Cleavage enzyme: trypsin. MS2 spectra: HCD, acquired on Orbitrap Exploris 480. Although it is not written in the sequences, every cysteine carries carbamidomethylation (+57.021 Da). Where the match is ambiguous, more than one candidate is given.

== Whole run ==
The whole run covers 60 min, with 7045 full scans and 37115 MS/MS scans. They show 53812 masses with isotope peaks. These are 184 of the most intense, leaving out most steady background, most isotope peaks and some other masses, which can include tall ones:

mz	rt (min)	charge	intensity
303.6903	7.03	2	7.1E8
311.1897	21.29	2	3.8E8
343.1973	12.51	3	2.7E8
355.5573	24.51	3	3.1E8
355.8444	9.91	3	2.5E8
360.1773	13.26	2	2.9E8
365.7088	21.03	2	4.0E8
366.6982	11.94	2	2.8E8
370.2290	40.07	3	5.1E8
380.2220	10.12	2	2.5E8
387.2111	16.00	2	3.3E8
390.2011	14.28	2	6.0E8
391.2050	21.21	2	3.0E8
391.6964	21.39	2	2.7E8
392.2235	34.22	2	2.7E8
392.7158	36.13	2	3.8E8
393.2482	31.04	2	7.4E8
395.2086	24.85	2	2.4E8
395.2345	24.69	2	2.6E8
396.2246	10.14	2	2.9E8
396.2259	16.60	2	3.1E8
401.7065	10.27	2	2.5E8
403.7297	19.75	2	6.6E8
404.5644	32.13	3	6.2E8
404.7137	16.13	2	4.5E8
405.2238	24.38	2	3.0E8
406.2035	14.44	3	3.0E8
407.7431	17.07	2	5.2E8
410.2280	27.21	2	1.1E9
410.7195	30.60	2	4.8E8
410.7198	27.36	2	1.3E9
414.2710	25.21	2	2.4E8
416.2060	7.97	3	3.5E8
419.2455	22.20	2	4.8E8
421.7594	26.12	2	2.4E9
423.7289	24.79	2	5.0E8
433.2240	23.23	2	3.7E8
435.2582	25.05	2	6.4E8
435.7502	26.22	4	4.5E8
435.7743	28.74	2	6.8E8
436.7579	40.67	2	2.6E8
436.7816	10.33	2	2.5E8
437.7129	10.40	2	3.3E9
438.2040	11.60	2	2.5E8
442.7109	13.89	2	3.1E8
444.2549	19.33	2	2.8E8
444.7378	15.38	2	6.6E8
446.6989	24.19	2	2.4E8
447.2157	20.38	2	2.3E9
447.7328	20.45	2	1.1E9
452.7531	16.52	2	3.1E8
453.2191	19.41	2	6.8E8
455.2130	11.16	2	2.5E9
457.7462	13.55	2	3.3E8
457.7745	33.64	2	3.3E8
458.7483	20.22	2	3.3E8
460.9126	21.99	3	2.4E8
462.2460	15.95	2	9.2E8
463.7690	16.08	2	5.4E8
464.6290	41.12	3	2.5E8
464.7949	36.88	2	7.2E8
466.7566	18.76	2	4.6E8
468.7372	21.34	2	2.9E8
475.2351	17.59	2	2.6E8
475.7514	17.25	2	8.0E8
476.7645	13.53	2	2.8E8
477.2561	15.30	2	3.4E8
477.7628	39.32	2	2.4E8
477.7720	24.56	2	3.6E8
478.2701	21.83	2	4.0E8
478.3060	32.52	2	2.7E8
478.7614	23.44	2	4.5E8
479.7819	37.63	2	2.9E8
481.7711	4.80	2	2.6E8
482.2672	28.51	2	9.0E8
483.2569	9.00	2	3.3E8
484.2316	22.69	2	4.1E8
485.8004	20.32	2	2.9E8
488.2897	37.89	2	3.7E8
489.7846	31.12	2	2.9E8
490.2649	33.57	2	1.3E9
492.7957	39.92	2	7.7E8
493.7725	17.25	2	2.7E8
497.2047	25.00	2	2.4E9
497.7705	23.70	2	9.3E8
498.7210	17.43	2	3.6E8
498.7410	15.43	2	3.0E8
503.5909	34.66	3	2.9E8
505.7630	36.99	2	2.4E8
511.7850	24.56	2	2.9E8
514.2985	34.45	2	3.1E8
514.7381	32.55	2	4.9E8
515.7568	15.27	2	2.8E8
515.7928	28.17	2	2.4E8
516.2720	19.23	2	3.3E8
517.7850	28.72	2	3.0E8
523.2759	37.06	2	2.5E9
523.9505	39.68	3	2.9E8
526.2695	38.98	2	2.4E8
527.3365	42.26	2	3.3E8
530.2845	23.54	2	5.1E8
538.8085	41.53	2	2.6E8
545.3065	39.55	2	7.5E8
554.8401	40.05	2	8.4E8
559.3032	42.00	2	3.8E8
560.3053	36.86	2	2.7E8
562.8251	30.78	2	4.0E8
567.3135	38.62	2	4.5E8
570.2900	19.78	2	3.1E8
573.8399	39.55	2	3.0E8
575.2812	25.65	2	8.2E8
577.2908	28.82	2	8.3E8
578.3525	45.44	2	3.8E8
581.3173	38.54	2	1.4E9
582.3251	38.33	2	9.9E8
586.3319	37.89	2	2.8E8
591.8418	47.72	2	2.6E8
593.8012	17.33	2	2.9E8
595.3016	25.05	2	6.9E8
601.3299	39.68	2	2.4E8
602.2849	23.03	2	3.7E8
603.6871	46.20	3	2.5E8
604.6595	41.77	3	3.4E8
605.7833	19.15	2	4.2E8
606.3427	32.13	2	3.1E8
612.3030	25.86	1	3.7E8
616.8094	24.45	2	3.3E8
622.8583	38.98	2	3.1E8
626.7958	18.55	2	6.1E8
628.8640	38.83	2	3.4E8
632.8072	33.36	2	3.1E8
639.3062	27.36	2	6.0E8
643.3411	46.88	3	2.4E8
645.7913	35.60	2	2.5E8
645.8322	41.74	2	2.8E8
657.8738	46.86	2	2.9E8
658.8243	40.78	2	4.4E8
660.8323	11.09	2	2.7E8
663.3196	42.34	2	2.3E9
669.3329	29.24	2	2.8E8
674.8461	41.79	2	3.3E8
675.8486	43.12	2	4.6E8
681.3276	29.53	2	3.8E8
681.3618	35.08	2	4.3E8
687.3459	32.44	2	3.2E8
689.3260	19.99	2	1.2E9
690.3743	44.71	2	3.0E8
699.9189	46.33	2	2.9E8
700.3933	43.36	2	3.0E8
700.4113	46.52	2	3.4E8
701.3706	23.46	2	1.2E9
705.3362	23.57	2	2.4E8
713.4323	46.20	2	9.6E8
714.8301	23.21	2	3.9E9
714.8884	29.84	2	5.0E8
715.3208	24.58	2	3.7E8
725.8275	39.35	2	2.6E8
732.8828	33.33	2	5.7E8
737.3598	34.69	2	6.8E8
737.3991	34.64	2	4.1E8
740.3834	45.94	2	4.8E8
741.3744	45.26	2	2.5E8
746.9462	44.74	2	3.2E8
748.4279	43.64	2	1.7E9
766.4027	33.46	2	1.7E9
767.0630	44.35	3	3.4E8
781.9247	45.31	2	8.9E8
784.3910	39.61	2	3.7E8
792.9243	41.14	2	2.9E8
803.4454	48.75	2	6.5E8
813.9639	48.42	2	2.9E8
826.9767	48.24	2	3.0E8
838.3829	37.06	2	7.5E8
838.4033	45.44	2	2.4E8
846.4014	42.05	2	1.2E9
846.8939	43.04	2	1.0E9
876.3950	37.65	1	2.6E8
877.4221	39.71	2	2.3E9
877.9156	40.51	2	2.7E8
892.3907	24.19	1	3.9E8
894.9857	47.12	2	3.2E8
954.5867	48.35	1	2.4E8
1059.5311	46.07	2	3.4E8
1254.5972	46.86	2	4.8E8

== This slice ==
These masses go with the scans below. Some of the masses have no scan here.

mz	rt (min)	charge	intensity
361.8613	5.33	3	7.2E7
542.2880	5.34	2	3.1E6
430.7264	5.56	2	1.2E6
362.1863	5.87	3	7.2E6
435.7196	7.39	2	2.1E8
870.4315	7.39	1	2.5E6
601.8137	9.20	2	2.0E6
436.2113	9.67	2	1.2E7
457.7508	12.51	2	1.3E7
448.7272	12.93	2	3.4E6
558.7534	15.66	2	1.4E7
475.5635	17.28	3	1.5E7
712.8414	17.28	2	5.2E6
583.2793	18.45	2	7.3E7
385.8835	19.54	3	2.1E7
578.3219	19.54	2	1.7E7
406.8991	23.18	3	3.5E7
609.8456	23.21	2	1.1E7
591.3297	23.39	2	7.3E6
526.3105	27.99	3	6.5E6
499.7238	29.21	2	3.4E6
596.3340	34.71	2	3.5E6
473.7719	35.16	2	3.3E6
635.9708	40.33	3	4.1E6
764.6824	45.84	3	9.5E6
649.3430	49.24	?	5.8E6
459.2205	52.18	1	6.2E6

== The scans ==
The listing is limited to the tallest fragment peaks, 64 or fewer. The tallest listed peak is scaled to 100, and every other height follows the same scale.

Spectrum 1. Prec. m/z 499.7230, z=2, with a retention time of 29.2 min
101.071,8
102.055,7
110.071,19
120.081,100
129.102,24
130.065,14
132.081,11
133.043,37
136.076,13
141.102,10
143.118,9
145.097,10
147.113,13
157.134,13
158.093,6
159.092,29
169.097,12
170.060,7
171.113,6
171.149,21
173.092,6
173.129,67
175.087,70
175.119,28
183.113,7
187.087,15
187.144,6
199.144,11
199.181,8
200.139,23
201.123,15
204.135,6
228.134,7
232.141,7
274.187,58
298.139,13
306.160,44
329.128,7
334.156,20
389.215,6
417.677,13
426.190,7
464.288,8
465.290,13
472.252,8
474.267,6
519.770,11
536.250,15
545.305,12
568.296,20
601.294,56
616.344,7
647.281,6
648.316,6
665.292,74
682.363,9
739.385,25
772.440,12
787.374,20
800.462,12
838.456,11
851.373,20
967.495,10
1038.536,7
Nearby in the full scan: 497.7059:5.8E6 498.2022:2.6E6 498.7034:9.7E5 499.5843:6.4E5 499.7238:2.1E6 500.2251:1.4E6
Peptide: FWEM[Oxidation]DVR
Est. probability: 99%
Explained peaks: E immonium (102.055); F immonium (120.081); y(1)-NH3+ (158.093); W immonium (159.092); y(1)+ (175.119); y(2)+ (274.187); a(2)+ (306.160); b(2)+ (334.156); y(3)+ (389.215); y(6)-NH3++ (417.677); y(6)++ (426.190); y(4)-CH4SO+ (472.252); y(4)+ (536.250); y(5)-CH4SO+ (601.294); y(5)-H2O+ (647.281); y(5)+ (665.292); y(6)-CH4SO+ (787.374); y(6)+ (851.373)

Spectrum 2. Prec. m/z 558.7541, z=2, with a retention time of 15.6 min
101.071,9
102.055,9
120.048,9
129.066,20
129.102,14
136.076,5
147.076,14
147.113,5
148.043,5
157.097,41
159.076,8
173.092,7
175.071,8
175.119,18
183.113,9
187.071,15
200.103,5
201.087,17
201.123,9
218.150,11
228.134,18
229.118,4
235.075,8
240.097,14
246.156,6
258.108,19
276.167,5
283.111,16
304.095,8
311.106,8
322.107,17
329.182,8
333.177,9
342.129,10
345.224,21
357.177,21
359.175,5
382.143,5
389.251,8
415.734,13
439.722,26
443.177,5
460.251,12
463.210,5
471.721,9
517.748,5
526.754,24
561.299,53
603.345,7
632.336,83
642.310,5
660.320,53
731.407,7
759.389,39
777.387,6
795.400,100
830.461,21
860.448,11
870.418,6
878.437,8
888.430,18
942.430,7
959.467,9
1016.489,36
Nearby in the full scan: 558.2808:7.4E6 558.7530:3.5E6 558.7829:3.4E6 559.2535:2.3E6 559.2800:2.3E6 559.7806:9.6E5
Peptide: SSM[Oxidation]YATDVAR
Est. probability: 99%
Explained peaks: Y immonium (136.076); a(2)+ (147.076); b(2)+ (175.071); y(1)+ (175.119); y(2)+ (246.156); b(3)-CH4SO+ (258.108); b(3)-H2O+ (304.095); b(3)+ (322.107); y(3)+ (345.224); internal-M[Oxidation]YA (382.143); y(8)-CH4SO++ (439.722); y(4)+ (460.251); y(8)-NH3++ (463.210); y(8)++ (471.721); precursor-CH4SO++ (526.754); y(5)+ (561.299); y(6)+ (632.336); y(7)-H2O+ (777.387); y(7)+ (795.400); y(8)-CH4SO+ (878.437); y(8)+ (942.430)

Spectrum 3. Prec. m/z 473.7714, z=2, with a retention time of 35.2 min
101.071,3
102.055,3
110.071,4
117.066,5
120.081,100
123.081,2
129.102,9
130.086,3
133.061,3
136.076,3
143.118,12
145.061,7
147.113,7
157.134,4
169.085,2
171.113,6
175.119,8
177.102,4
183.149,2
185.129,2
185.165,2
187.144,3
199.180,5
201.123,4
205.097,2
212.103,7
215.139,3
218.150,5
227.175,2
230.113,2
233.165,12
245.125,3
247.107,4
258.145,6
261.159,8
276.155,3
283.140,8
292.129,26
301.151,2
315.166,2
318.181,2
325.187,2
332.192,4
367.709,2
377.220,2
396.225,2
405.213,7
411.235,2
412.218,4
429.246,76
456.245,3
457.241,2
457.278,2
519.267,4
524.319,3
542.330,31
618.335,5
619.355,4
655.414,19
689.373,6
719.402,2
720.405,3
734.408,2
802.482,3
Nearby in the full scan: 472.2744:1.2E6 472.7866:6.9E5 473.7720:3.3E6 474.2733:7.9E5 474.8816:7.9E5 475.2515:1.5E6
Peptide: SGFLIPNAK
Est. probability: 99%
Explained peaks: a(2)+ (117.066); F immonium (120.081); y(1)-H2O+ (129.102); y(1)-NH3+ (130.086); b(2)+ (145.061); y(1)+ (147.113); internal-GF-CO (177.102); internal-LI-CO (199.180); y(2)-NH3+ (201.123); internal-GF (205.097); internal-PN (212.103); y(2)+ (218.150); internal-LI (227.175); internal-FL-CO (233.165); internal-FL (261.159); internal-PNA (283.140); b(3)+ (292.129); y(3)-NH3+ (315.166); internal-GFL (318.181); internal-IPN (325.187); y(3)+ (332.192); a(4)+ (377.220); internal-IPNA (396.225); b(4)+ (405.213); y(4)-H2O+ (411.235); y(4)-NH3+ (412.218); y(4)+ (429.246); y(5)+ (542.330); y(6)+ (655.414); y(7)+ (802.482)

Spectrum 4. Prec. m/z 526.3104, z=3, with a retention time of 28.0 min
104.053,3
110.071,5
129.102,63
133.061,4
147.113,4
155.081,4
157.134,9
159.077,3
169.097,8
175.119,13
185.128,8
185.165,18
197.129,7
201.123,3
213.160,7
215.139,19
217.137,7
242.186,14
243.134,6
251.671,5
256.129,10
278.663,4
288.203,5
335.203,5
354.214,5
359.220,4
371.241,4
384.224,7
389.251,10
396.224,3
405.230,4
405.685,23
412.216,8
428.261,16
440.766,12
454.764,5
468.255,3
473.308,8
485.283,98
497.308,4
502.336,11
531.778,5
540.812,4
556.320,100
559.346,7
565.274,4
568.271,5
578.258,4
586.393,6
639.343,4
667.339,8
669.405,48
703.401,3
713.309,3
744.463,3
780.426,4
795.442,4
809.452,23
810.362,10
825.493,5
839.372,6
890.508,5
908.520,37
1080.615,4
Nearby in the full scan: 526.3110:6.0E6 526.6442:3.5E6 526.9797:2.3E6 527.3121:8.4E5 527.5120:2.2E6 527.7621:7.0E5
Peptide: LKPASPGTGVIAGGPVR
Est. probability: 98%
Explained peaks: internal-PG (155.081); internal-IA-CO (157.134); internal-AS (159.077); internal-PA (169.097); y(1)+ (175.119); internal-IA (185.128); internal-VI-CO (185.165); b(4)-NH3++ (197.129); internal-VI (213.160); b(2)+ (242.186); internal-PAS (256.129); y(6)++ (278.663); y(7)++ (335.203); y(3)-NH3+ (354.214); y(3)+ (371.241); internal-KPAS (384.224); b(9)-H2O++ (396.224); b(9)++ (405.230); internal-PGTGV (412.216); y(4)+ (428.261); b(10)++ (454.764); y(5)-NH3+ (468.255); y(5)+ (485.283); b(5)+ (497.308); y(12)++ (540.812); y(6)+ (556.320); y(7)+ (669.405); b(9)+ (809.452); y(9)+ (825.493); b(10)-H2O+ (890.508); b(10)+ (908.520); y(12)+ (1080.615)

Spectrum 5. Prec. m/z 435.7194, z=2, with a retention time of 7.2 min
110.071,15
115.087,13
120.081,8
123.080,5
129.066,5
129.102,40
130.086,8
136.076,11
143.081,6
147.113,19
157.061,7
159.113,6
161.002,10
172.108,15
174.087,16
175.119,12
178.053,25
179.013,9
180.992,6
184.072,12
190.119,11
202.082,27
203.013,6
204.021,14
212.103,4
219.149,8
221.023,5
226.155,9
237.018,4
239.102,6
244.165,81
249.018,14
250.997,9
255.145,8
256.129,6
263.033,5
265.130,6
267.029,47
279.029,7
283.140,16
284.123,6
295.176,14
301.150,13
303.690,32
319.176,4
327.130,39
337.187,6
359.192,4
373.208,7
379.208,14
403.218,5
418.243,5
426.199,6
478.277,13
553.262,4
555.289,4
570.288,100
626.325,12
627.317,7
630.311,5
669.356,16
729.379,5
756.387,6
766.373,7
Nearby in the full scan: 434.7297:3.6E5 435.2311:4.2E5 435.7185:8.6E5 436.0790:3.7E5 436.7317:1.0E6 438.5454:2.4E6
Peptide: NSVPNDPK
Est. probability: 99%
Explained peaks: y(1)-H2O+ (129.102); y(1)-NH3+ (130.086); y(1)+ (147.113); a(2)+ (174.087); b(2)-H2O+ (184.072); b(2)+ (202.082); y(2)-H2O+ (226.155); y(2)+ (244.165); b(3)-H2O+ (283.140); b(3)-NH3+ (284.123); b(3)+ (301.150); internal-PND (327.130); y(3)+ (359.192); internal-VPND (426.199); y(5)-NH3+ (553.262); y(5)+ (570.288); y(6)+ (669.356); y(7)+ (756.387)

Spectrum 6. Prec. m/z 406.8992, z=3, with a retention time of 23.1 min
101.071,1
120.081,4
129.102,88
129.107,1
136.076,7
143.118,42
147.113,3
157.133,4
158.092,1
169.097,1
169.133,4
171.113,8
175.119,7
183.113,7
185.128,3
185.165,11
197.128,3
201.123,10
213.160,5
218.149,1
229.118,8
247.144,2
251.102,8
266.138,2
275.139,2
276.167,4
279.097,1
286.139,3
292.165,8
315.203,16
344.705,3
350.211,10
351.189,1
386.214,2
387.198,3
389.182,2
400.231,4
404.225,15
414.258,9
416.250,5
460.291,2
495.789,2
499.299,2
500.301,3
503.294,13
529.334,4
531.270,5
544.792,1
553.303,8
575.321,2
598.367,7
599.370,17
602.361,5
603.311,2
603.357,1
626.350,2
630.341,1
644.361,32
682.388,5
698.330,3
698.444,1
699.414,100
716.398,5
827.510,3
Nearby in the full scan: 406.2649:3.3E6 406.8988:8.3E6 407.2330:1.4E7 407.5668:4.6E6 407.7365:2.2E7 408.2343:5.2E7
Peptide: LDYKPVVQTR
Est. probability: 99%
Explained peaks: Q immonium (101.071); Y immonium (136.076); y(1)-NH3+ (158.092); internal-PV-CO (169.133); y(1)+ (175.119); internal-PV (197.128); a(2)+ (201.123); b(2)+ (229.118); internal-DY-CO (251.102); y(2)+ (276.167); internal-DY (279.097); internal-YK (292.165); y(6)++ (350.211); y(3)-H2O+ (386.214); y(3)-NH3+ (387.198); y(3)+ (404.225); y(7)++ (414.258); y(8)++ (495.789); y(4)+ (503.294); y(9)-NH3++ (544.792); y(9)++ (553.303); y(5)+ (602.361); y(6)-NH3+ (682.388); y(6)+ (699.414); b(6)+ (716.398); y(7)+ (827.510)

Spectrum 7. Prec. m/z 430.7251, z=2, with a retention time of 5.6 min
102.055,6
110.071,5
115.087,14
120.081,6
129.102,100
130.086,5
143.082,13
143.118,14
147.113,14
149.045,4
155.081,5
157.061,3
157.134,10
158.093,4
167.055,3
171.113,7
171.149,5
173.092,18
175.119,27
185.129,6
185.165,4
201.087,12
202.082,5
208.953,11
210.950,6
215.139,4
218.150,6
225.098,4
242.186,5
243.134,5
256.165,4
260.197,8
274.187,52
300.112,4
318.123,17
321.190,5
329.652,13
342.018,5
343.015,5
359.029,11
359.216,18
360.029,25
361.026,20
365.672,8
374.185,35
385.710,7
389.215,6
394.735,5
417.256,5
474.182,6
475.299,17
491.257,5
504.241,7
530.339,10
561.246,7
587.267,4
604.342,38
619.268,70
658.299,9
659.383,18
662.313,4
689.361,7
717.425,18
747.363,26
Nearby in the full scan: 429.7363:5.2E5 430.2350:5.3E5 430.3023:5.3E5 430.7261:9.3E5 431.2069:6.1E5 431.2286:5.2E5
Peptide: IKDDDVR
Est. probability: 99%
Explained peaks: y(1)-NH3+ (158.093); y(1)+ (175.119); b(2)+ (242.186); y(2)+ (274.187); y(6)-NH3++ (365.672); y(6)++ (374.185); y(3)+ (389.215); internal-KDDD (474.182); y(4)+ (504.241); b(5)+ (587.267); y(5)+ (619.268); y(6)+ (747.363)
Likely also present: AAIEATKR, 2+, precursor 430.25. Ions: b(2)+ (143.082); b(3)+ (256.165); y(4)+ (475.299); y(5)+ (604.342); y(6)+ (717.425)

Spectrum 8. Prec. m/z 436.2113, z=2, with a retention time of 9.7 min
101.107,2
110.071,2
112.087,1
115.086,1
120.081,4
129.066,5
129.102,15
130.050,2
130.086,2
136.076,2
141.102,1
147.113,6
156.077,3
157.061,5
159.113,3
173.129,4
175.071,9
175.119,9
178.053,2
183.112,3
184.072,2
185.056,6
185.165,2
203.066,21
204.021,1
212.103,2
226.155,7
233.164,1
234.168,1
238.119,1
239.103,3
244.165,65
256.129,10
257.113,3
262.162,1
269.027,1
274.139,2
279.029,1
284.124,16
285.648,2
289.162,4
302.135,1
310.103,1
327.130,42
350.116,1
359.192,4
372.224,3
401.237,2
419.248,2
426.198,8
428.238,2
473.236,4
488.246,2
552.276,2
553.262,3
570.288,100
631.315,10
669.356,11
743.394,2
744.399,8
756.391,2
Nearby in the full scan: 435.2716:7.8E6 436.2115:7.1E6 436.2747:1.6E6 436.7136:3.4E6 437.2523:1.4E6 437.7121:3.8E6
Against scan 5, the neutral mass is about 0.98 Da heavier. The peaks in common include scan 5's y(1)+, y(2)+, y(3)+, y(5)+, y(6)+ and y(7)+. Moved by the same mass: scan 5's b(2)+ to 203.066, b(3)+ to 302.135.
Peptide: N[Deamidated]SVPNDPK
Est. probability: 99%
Explained peaks: K immonium (101.107); y(1)-H2O+ (129.102); y(1)-NH3+ (130.086); y(1)+ (147.113); a(2)+ (175.071); b(2)-H2O+ (185.056); b(2)+ (203.066); internal-PN (212.103); y(2)-H2O+ (226.155); y(2)+ (244.165); a(3)+ (274.139); b(3)-H2O+ (284.124); y(5)++ (285.648); b(3)+ (302.135); internal-PND (327.130); y(3)+ (359.192); internal-VPND (426.198); y(4)+ (473.236); y(5)-H2O+ (552.276); y(5)-NH3+ (553.262); y(5)+ (570.288); y(6)+ (669.356); y(7)+ (756.391)

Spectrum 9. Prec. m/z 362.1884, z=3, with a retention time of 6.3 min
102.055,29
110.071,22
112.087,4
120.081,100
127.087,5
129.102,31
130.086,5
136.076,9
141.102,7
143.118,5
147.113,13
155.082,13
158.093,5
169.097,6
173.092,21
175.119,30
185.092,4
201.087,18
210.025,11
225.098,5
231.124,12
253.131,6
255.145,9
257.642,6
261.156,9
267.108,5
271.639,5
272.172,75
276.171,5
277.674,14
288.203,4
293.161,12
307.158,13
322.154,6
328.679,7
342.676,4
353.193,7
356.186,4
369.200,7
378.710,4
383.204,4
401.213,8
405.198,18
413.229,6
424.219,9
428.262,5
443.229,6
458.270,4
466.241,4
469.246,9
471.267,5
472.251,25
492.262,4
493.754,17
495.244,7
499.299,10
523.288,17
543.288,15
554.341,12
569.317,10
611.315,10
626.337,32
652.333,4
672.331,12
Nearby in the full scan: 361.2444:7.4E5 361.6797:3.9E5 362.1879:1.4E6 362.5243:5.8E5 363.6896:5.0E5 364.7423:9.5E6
Peptide: FKHEAAQ[Deamidated]PR
Est. probability: 99%
Explained peaks: E immonium (102.055); H immonium (110.071); R-NH3 immonium (112.087); F immonium (120.081); y(1)-NH3+ (158.093); internal-EA-CO (173.092); y(1)+ (175.119); internal-EA (201.087); y(2)-NH3+ (255.145); internal-HE (267.108); b(4)++ (271.639); y(2)+ (272.172); b(2)+ (276.171); b(5)++ (307.158); b(6)++ (342.676); precursor-H2O+++ (356.186); y(3)-H2O+ (383.204); y(3)+ (401.213); y(7)++ (405.198); b(3)+ (413.229); internal-KHEA (466.241); y(8)++ (469.246); y(4)+ (472.251); y(5)+ (543.288); y(6)+ (672.331)

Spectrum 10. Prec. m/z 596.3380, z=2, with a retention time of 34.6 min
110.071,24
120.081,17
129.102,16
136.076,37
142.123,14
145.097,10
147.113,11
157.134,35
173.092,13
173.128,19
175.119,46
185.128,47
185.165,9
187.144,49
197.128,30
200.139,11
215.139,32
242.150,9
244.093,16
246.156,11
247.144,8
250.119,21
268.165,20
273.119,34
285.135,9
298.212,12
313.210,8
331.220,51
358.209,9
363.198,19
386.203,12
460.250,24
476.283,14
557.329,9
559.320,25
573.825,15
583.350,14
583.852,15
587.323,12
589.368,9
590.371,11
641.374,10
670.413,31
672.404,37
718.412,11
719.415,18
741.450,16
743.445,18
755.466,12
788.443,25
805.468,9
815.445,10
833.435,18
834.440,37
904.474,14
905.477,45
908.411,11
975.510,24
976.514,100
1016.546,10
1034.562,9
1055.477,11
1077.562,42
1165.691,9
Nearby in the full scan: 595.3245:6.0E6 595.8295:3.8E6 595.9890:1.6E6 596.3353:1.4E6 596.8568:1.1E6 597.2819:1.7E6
Peptide: TGNIFVLDRR via the M+1 peak
Est. probability: 99%
Explained peaks: F immonium (120.081); y(1)+ (175.119); b(3)+ (273.119); y(2)-H2O+ (313.210); y(2)+ (331.220); a(4)+ (358.209); b(4)+ (386.203); precursor-NH3++ (587.323); y(5)-NH3+ (641.374); y(6)-NH3+ (788.443); y(6)+ (805.468); b(9)+ (1016.546)

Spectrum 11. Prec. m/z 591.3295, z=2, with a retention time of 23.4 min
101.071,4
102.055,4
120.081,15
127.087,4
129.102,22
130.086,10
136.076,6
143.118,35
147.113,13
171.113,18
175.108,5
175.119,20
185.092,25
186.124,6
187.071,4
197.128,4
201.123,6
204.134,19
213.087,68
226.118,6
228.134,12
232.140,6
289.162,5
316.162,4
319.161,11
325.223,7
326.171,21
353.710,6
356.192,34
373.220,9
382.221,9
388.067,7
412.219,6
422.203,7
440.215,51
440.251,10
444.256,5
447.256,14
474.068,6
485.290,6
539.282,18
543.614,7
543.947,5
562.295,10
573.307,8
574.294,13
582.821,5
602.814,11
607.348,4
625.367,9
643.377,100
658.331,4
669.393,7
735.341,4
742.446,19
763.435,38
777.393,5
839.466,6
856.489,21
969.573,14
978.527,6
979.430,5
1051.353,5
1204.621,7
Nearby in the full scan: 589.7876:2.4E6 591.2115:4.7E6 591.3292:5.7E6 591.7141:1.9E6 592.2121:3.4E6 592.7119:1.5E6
Peptide: [Delta:H(2)C(2)]-ADLNVPVKDGK
Est. probability: 85%
Runners-up: something unlisted (confidence 15%)
Explained peaks: y(1)-H2O+ (129.102); y(1)-NH3+ (130.086); y(1)+ (147.113); a(2)+ (185.092); y(2)-H2O+ (186.124); internal-VP (197.128); y(2)+ (204.134); b(2)+ (213.087); internal-LN (228.134); y(3)+ (319.161); internal-PVK (325.223); b(3)+ (326.171); a(4)+ (412.219); b(4)-H2O+ (422.203); b(4)+ (440.215); internal-PVKD (440.251); y(4)+ (447.256); y(9)++ (485.290); b(5)+ (539.282); precursor-NH3++ (582.821); y(6)-H2O+ (625.367); y(6)+ (643.377); y(7)+ (742.446); y(8)-NH3+ (839.466); y(8)+ (856.489); y(9)+ (969.573); b(9)+ (978.527)

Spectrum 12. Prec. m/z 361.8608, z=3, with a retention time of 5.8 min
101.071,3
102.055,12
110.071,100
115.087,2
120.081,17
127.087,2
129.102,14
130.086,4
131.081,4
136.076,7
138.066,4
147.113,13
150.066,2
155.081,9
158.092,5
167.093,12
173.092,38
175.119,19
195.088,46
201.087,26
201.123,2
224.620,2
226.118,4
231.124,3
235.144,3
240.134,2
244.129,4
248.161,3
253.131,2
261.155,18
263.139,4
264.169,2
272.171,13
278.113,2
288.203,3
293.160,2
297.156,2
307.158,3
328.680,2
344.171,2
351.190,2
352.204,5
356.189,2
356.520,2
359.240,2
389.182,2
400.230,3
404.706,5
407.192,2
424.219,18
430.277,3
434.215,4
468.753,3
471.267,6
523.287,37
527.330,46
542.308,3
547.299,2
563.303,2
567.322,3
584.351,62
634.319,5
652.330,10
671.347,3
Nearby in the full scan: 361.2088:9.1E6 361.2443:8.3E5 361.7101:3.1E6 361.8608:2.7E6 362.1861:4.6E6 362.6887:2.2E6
Against scan 9, the neutral mass is about 0.98 Da lighter. The peaks in common include that scan's b(5)++, y(1)+ and y(2)+. Shifted by that mass, divided by the ion's charge: that scan's y(3)+ to 400.230, y(4)+ to 471.267, y(5)+ to 542.308, y(6)+ to 671.347, y(7)++ to 404.706.
Peptide: FKHEAAQPR
Est. probability: 99%
Explained peaks: Q immonium (101.071); E immonium (102.055); H immonium (110.071); F immonium (120.081); y(1)-NH3+ (158.092); y(1)+ (175.119); y(2)+ (272.171); internal-AQP (297.156); b(5)++ (307.158); precursor-NH3+++ (356.189); y(3)+ (400.230); y(7)++ (404.706); y(8)++ (468.753); y(4)+ (471.267); y(5)+ (542.308); y(6)+ (671.347)

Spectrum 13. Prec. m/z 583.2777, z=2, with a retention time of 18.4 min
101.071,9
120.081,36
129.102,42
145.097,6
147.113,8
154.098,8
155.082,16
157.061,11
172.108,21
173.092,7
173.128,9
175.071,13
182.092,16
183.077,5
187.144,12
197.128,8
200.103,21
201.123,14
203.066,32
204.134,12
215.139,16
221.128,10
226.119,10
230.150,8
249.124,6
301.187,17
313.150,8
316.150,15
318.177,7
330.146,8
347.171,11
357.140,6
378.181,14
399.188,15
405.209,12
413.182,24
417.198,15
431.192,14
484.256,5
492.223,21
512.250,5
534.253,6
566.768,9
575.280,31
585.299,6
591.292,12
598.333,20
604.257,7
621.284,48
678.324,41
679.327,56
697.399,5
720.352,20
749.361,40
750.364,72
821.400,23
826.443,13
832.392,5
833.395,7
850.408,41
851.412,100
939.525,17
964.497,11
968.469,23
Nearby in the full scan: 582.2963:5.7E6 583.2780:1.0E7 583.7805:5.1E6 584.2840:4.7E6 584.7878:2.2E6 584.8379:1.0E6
Peptide: SDITASVNCAK
Est. probability: 99%
Explained peaks: y(1)-H2O+ (129.102); y(1)+ (147.113); a(2)+ (175.071); y(2)-NH3+ (201.123); b(2)+ (203.066); b(3)+ (316.150); y(3)+ (378.181); b(4)-H2O+ (399.188); b(4)+ (417.198); y(4)+ (492.223); y(5)+ (591.292); y(6)+ (678.324); y(7)+ (749.361); y(8)-H2O+ (832.392); y(8)+ (850.408)

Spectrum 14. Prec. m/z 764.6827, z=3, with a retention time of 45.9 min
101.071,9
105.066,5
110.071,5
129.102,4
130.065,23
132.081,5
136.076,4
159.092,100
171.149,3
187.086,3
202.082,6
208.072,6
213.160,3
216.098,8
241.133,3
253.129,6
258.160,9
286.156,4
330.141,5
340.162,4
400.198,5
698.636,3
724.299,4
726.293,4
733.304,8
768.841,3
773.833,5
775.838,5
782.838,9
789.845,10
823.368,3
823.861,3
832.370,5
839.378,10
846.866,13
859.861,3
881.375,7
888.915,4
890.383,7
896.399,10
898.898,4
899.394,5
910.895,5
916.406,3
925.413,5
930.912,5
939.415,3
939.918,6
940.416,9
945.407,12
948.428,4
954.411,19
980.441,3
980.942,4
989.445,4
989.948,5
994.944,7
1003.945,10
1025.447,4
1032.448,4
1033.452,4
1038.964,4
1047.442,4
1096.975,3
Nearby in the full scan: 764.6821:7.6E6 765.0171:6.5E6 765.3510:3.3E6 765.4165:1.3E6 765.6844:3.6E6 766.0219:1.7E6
Peptide: no reliable match

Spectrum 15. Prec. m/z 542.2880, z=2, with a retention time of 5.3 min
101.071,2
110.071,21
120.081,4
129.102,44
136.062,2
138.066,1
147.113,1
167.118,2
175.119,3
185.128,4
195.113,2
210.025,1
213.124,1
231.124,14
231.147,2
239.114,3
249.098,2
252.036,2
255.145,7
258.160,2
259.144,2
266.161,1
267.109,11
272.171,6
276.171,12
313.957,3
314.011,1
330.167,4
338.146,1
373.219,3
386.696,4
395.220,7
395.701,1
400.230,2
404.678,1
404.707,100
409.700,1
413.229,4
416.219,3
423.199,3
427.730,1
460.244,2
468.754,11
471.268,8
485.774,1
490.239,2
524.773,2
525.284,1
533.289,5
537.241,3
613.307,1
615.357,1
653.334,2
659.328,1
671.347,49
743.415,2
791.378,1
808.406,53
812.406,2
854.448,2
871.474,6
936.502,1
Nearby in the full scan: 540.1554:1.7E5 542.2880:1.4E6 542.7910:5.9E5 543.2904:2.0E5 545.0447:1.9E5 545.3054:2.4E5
The same neutral mass as scan 12, at another charge and at about the same time. Recurring here: that scan's y(1)+, y(2)+, y(3)+, y(4)+, y(6)+, y(7)++ and y(8)++.
Peptide: FKHEAAQPR
Est. probability: 99%
Explained peaks: Q immonium (101.071); H immonium (110.071); F immonium (120.081); y(1)+ (175.119); internal-HE-CO (239.114); internal-HE-H2O (249.098); y(2)-NH3+ (255.145); b(2)-H2O+ (258.160); b(2)-NH3+ (259.144); internal-KH (266.161); internal-HE (267.109); y(2)+ (272.171); b(2)+ (276.171); internal-HEA (338.146); b(3)-H2O+ (395.220); y(7)-H2O++ (395.701); y(3)+ (400.230); y(7)++ (404.707); b(3)+ (413.229); y(8)-NH3++ (460.244); y(8)++ (468.754); y(4)+ (471.268); y(5)-NH3+ (525.284); b(5)+ (613.307); y(6)-H2O+ (653.334); y(6)+ (671.347); y(7)-NH3+ (791.378); y(7)+ (808.406); b(7)+ (812.406); y(8)+ (936.502)

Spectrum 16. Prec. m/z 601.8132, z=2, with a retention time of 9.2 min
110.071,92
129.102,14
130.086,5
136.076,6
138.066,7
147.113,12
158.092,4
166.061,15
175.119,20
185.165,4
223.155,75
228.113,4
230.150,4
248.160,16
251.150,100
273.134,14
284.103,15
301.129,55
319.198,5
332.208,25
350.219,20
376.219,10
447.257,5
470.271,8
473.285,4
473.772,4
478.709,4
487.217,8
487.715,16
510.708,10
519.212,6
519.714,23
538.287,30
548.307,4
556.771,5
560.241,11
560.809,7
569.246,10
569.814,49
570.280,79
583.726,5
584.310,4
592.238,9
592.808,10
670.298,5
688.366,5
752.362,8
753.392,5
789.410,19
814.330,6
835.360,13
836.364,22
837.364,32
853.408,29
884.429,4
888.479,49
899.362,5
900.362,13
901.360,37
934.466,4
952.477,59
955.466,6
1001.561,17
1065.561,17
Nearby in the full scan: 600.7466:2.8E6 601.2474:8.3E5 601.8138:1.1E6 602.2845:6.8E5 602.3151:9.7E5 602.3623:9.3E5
Peptide: HLVTGM[Oxidation]TAGATK
Est. probability: 99%
Explained peaks: H immonium (110.071); y(1)-H2O+ (129.102); y(1)-NH3+ (130.086); y(1)+ (147.113); a(2)+ (223.155); y(2)-H2O+ (230.150); y(2)+ (248.160); b(2)+ (251.150); y(3)+ (319.198); b(3)-H2O+ (332.208); b(3)+ (350.219); y(4)+ (376.219); y(5)+ (447.257); y(6)+ (548.307); precursor-CH4SO++ (569.814); precursor-H2O++ (592.808); y(8)-CH4SO+ (688.366); y(8)+ (752.362); y(9)-CH4SO+ (789.410); y(9)+ (853.408); b(9)+ (884.429); y(10)-CH4SO+ (888.479); y(10)-H2O+ (934.466); y(10)+ (952.477); b(10)+ (955.466); y(11)-CH4SO+ (1001.561); y(11)+ (1065.561)

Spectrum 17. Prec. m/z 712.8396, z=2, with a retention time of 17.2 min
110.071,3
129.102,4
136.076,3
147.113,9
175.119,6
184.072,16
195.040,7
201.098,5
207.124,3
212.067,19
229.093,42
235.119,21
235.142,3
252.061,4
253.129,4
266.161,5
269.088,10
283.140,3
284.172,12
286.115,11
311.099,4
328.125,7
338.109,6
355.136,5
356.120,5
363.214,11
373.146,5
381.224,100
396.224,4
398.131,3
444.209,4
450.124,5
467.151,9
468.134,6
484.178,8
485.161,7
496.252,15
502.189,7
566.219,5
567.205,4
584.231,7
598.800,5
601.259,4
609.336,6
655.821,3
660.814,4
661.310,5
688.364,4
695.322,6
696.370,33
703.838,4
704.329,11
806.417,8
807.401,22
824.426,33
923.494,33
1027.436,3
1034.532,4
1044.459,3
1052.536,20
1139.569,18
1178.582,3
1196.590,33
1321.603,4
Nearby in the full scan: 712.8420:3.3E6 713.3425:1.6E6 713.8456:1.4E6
Peptide: NNGSEVQSLDPHK
Est. probability: 99%
Explained peaks: H immonium (110.071); y(1)-H2O+ (129.102); y(1)+ (147.113); a(2)+ (201.098); internal-PH-CO (207.124); b(2)-NH3+ (212.067); b(2)+ (229.093); internal-PH (235.119); y(2)-H2O+ (266.161); b(3)-NH3+ (269.088); y(2)+ (284.172); b(3)+ (286.115); b(4)-H2O+ (355.136); b(4)-NH3+ (356.120); y(3)-H2O+ (363.214); b(4)+ (373.146); y(3)+ (381.224); internal-SEVQ (444.209); b(5)-H2O+ (484.178); b(5)-NH3+ (485.161); y(4)+ (496.252); b(5)+ (502.189); b(6)-NH3+ (584.231); y(11)++ (598.800); b(6)+ (601.259); y(5)+ (609.336); y(12)++ (655.821); y(6)+ (696.370); precursor-H2O++ (703.838); precursor-NH3++ (704.329); y(7)-H2O+ (806.417); y(7)-NH3+ (807.401); y(7)+ (824.426); y(8)+ (923.494); b(10)-NH3+ (1027.436); y(9)-H2O+ (1034.532); b(10)+ (1044.459); y(9)+ (1052.536); y(10)+ (1139.569); y(11)-H2O+ (1178.582); y(11)+ (1196.590)

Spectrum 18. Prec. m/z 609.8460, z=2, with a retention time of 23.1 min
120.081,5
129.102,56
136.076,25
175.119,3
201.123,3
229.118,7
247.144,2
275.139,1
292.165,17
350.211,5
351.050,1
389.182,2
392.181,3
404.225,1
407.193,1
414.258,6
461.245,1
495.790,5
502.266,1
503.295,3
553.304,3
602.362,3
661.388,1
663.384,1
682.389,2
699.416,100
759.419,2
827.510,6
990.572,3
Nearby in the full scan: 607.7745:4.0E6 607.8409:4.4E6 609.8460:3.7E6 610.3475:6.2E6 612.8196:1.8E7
Same neutral mass as scan 6, at another charge and at about the same time. Shared peaks include scan 6's y(4)+, y(5)+, y(6)+, y(6)++, y(7)+, y(7)++, y(8)++ and y(9)++.
Peptide: LDYKPVVQTR
Est. probability: 99%
Explained peaks: Y immonium (136.076); y(1)+ (175.119); a(2)+ (201.123); b(2)+ (229.118); internal-YK (292.165); y(6)++ (350.211); b(3)+ (392.181); y(3)+ (404.225); internal-DYK (407.193); y(7)++ (414.258); y(8)++ (495.790); b(4)-H2O+ (502.266); y(4)+ (503.295); y(9)++ (553.304); y(5)+ (602.362); y(6)-NH3+ (682.389); y(6)+ (699.416); y(7)+ (827.510); y(8)+ (990.572)

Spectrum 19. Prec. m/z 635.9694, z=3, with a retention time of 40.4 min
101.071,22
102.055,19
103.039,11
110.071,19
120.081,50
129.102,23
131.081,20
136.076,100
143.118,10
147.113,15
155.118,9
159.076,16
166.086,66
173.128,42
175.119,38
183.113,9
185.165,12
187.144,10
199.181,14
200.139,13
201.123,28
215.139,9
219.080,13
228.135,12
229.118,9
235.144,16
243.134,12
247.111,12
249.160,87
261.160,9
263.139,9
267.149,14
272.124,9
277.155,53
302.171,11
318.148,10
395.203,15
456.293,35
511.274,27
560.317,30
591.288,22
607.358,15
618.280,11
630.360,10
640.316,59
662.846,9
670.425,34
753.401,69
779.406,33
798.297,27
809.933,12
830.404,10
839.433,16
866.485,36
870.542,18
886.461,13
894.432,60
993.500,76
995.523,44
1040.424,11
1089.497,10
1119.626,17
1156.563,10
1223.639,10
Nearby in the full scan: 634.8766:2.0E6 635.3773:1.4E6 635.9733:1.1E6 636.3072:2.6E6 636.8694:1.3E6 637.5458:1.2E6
Peptide: VM[Oxidation]GDYTDIEIIEAQHR
Est. probability: 75%
Runners-up: something unlisted (confidence 25%)
Explained peaks: Q immonium (101.071); E immonium (102.055); H immonium (110.071); Y immonium (136.076); y(1)+ (175.119); b(2)-CH4SO+ (183.113); b(2)+ (247.111); y(4)+ (511.274); y(5)+ (640.316); y(11)++ (662.846); y(6)+ (753.401); b(7)+ (798.297); y(14)++ (830.404); y(7)+ (866.485); y(8)+ (995.523); b(9)+ (1040.424); y(10)+ (1223.639)

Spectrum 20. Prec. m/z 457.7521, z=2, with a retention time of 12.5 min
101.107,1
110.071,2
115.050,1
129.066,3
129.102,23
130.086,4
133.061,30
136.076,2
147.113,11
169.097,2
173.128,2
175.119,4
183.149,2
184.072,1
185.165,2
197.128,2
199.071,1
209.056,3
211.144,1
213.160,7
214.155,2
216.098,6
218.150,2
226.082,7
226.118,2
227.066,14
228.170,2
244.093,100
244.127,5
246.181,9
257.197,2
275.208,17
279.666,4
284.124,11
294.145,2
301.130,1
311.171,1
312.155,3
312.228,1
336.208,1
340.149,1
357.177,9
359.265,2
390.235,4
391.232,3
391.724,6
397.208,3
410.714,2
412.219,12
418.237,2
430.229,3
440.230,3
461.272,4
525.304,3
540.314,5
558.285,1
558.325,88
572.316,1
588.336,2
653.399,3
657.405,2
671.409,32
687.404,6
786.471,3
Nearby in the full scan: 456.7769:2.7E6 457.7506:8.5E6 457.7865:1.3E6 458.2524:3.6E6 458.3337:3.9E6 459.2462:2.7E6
Peptide: none found

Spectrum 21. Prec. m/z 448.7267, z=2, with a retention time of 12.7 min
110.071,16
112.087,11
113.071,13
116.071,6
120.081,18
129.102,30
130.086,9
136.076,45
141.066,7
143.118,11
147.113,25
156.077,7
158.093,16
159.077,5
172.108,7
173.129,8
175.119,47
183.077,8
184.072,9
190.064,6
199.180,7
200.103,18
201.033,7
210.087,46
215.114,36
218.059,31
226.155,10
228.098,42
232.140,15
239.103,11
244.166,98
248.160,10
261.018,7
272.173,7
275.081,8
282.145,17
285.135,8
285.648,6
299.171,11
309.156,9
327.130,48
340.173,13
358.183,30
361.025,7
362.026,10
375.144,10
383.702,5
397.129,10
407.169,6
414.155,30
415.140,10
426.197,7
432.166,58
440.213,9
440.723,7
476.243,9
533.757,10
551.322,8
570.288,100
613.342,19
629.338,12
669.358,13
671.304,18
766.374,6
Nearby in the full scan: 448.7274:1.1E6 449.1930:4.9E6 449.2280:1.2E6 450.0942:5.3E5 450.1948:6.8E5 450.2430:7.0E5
Compared with scan 5, this peptide measures about 26.01 Da heavier. Recurring here: that scan's y(1)+, y(2)+, y(5)+ and y(6)+. Moved by the same mass: scan 5's b(2)+ to 228.098.
Peptide: [Delta:H(2)C(2)]-NSVPNDPK
Est. probability: 85%
Runners-up: something unlisted (confidence 15%)
Explained peaks: a(1)+ (113.071); y(1)-H2O+ (129.102); y(1)-NH3+ (130.086); b(1)+ (141.066); y(1)+ (147.113); a(2)+ (200.103); b(2)-H2O+ (210.087); y(2)-H2O+ (226.155); b(2)+ (228.098); y(2)+ (244.166); y(5)++ (285.648); a(3)+ (299.171); b(3)-H2O+ (309.156); internal-PND (327.130); internal-VPND (426.197); precursor-NH3++ (440.213); y(5)+ (570.288); y(6)+ (669.358)

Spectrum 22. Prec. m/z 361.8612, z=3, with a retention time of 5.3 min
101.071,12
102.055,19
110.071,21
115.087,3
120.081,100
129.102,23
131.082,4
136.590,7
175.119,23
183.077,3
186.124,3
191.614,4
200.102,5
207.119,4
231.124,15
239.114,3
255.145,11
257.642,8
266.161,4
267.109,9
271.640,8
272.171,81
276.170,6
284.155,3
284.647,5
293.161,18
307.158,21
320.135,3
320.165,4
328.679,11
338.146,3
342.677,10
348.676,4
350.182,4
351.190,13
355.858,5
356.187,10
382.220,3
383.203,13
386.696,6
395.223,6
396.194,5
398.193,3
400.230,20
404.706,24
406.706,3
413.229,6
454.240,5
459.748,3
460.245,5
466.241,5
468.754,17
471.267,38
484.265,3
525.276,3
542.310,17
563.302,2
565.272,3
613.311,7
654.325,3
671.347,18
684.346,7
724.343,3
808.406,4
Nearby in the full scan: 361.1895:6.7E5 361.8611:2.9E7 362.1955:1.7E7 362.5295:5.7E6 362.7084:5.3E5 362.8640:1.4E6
Same neutral mass as scan 15, at another charge and at about the same time. Recurring here: that scan's y(1)+, y(2)+, y(3)+, y(4)+, y(6)+, y(7)+, y(7)++ and y(8)++.
Peptide: FKHEAAQPR
Est. probability: 99%
Explained peaks: Q immonium (101.071); E immonium (102.055); H immonium (110.071); F immonium (120.081); y(2)++ (136.590); y(1)+ (175.119); internal-AQ (200.102); b(3)++ (207.119); internal-HE-CO (239.114); y(2)-NH3+ (255.145); internal-KH (266.161); internal-HE (267.109); b(4)++ (271.640); y(2)+ (272.171); b(2)+ (276.170); b(5)++ (307.158); internal-HEA-H2O (320.135); internal-HEA (338.146); b(6)++ (342.677); precursor-H2O+++ (355.858); precursor-NH3+++ (356.187); y(3)-H2O+ (382.220); y(3)-NH3+ (383.203); b(3)-H2O+ (395.223); y(7)-NH3++ (396.194); b(7)-NH3++ (398.193); y(3)+ (400.230); y(7)++ (404.706); b(7)++ (406.706); b(3)+ (413.229); y(4)-NH3+ (454.240); y(8)-H2O++ (459.748); y(8)-NH3++ (460.245); internal-KHEA (466.241); y(8)++ (468.754); y(4)+ (471.267); y(5)-NH3+ (525.276); y(5)+ (542.310); b(5)+ (613.311); y(6)-NH3+ (654.325); y(6)+ (671.347); b(6)+ (684.346); y(7)+ (808.406)

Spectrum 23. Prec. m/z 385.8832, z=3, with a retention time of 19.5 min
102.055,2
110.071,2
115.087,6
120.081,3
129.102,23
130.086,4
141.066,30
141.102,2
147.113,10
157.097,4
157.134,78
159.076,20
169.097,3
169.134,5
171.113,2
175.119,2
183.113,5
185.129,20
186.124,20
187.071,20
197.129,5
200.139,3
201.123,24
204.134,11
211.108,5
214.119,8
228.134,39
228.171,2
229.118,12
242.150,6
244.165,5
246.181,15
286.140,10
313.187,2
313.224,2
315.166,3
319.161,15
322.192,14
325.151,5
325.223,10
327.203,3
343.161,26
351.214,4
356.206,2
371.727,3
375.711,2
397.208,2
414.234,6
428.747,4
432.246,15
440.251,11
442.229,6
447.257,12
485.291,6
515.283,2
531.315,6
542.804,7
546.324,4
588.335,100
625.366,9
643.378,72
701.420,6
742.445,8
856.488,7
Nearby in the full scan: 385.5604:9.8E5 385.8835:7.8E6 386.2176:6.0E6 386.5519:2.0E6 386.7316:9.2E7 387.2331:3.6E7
Against scan 11, the neutral mass is about 26.02 Da lighter. Recurring here: that scan's y(1)+, y(2)+, y(3)+, y(4)+, y(6)+, y(7)+, y(8)+ and y(9)++. Moved by the same mass: scan 11's b(2)+ to 187.071.
Peptide: ADLNVPVKDGK
Est. probability: 99%
Explained peaks: y(1)-H2O+ (129.102); y(1)-NH3+ (130.086); y(1)+ (147.113); a(2)+ (159.076); y(2)-H2O+ (186.124); b(2)+ (187.071); y(2)+ (204.134); y(6)-H2O++ (313.187); y(3)+ (319.161); y(6)++ (322.192); internal-PVK (325.223); internal-LNV (327.203); internal-DLN (343.161); y(7)++ (371.727); y(8)++ (428.747); internal-PVKD (440.251); internal-DLNV (442.229); y(4)+ (447.257); y(9)++ (485.291); y(10)++ (542.804); y(5)+ (546.324); y(6)-H2O+ (625.366); y(6)+ (643.378); y(7)+ (742.445); y(8)+ (856.488)

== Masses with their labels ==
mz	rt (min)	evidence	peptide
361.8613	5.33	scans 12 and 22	FKHEAAQPR
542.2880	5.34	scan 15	FKHEAAQPR
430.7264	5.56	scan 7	IKDDDVR
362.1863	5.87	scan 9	FKHEAAQ[Deamidated]PR
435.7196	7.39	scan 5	NSVPNDPK
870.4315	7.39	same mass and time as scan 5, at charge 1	NSVPNDPK
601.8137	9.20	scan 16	HLVTGM[Oxidation]TAGATK
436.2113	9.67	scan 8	N[Deamidated]SVPNDPK
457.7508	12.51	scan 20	not assigned
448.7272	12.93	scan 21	[Delta:H(2)C(2)]-NSVPNDPK
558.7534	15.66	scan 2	SSM[Oxidation]YATDVAR
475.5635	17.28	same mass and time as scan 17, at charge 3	NNGSEVQSLDPHK
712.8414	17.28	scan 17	NNGSEVQSLDPHK
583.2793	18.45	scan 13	SDITASVNCAK
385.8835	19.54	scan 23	ADLNVPVKDGK
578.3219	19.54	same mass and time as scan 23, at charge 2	ADLNVPVKDGK
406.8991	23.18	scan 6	LDYKPVVQTR
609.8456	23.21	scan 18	LDYKPVVQTR
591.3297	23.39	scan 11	[Delta:H(2)C(2)]-ADLNVPVKDGK
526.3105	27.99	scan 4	LKPASPGTGVIAGGPVR
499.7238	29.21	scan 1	FWEM[Oxidation]DVR
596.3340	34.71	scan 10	TGNIFVLDRR via the M+1 peak
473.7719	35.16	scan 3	SGFLIPNAK
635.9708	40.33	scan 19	VM[Oxidation]GDYTDIEIIEAQHR (uncertain)
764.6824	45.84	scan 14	not assigned
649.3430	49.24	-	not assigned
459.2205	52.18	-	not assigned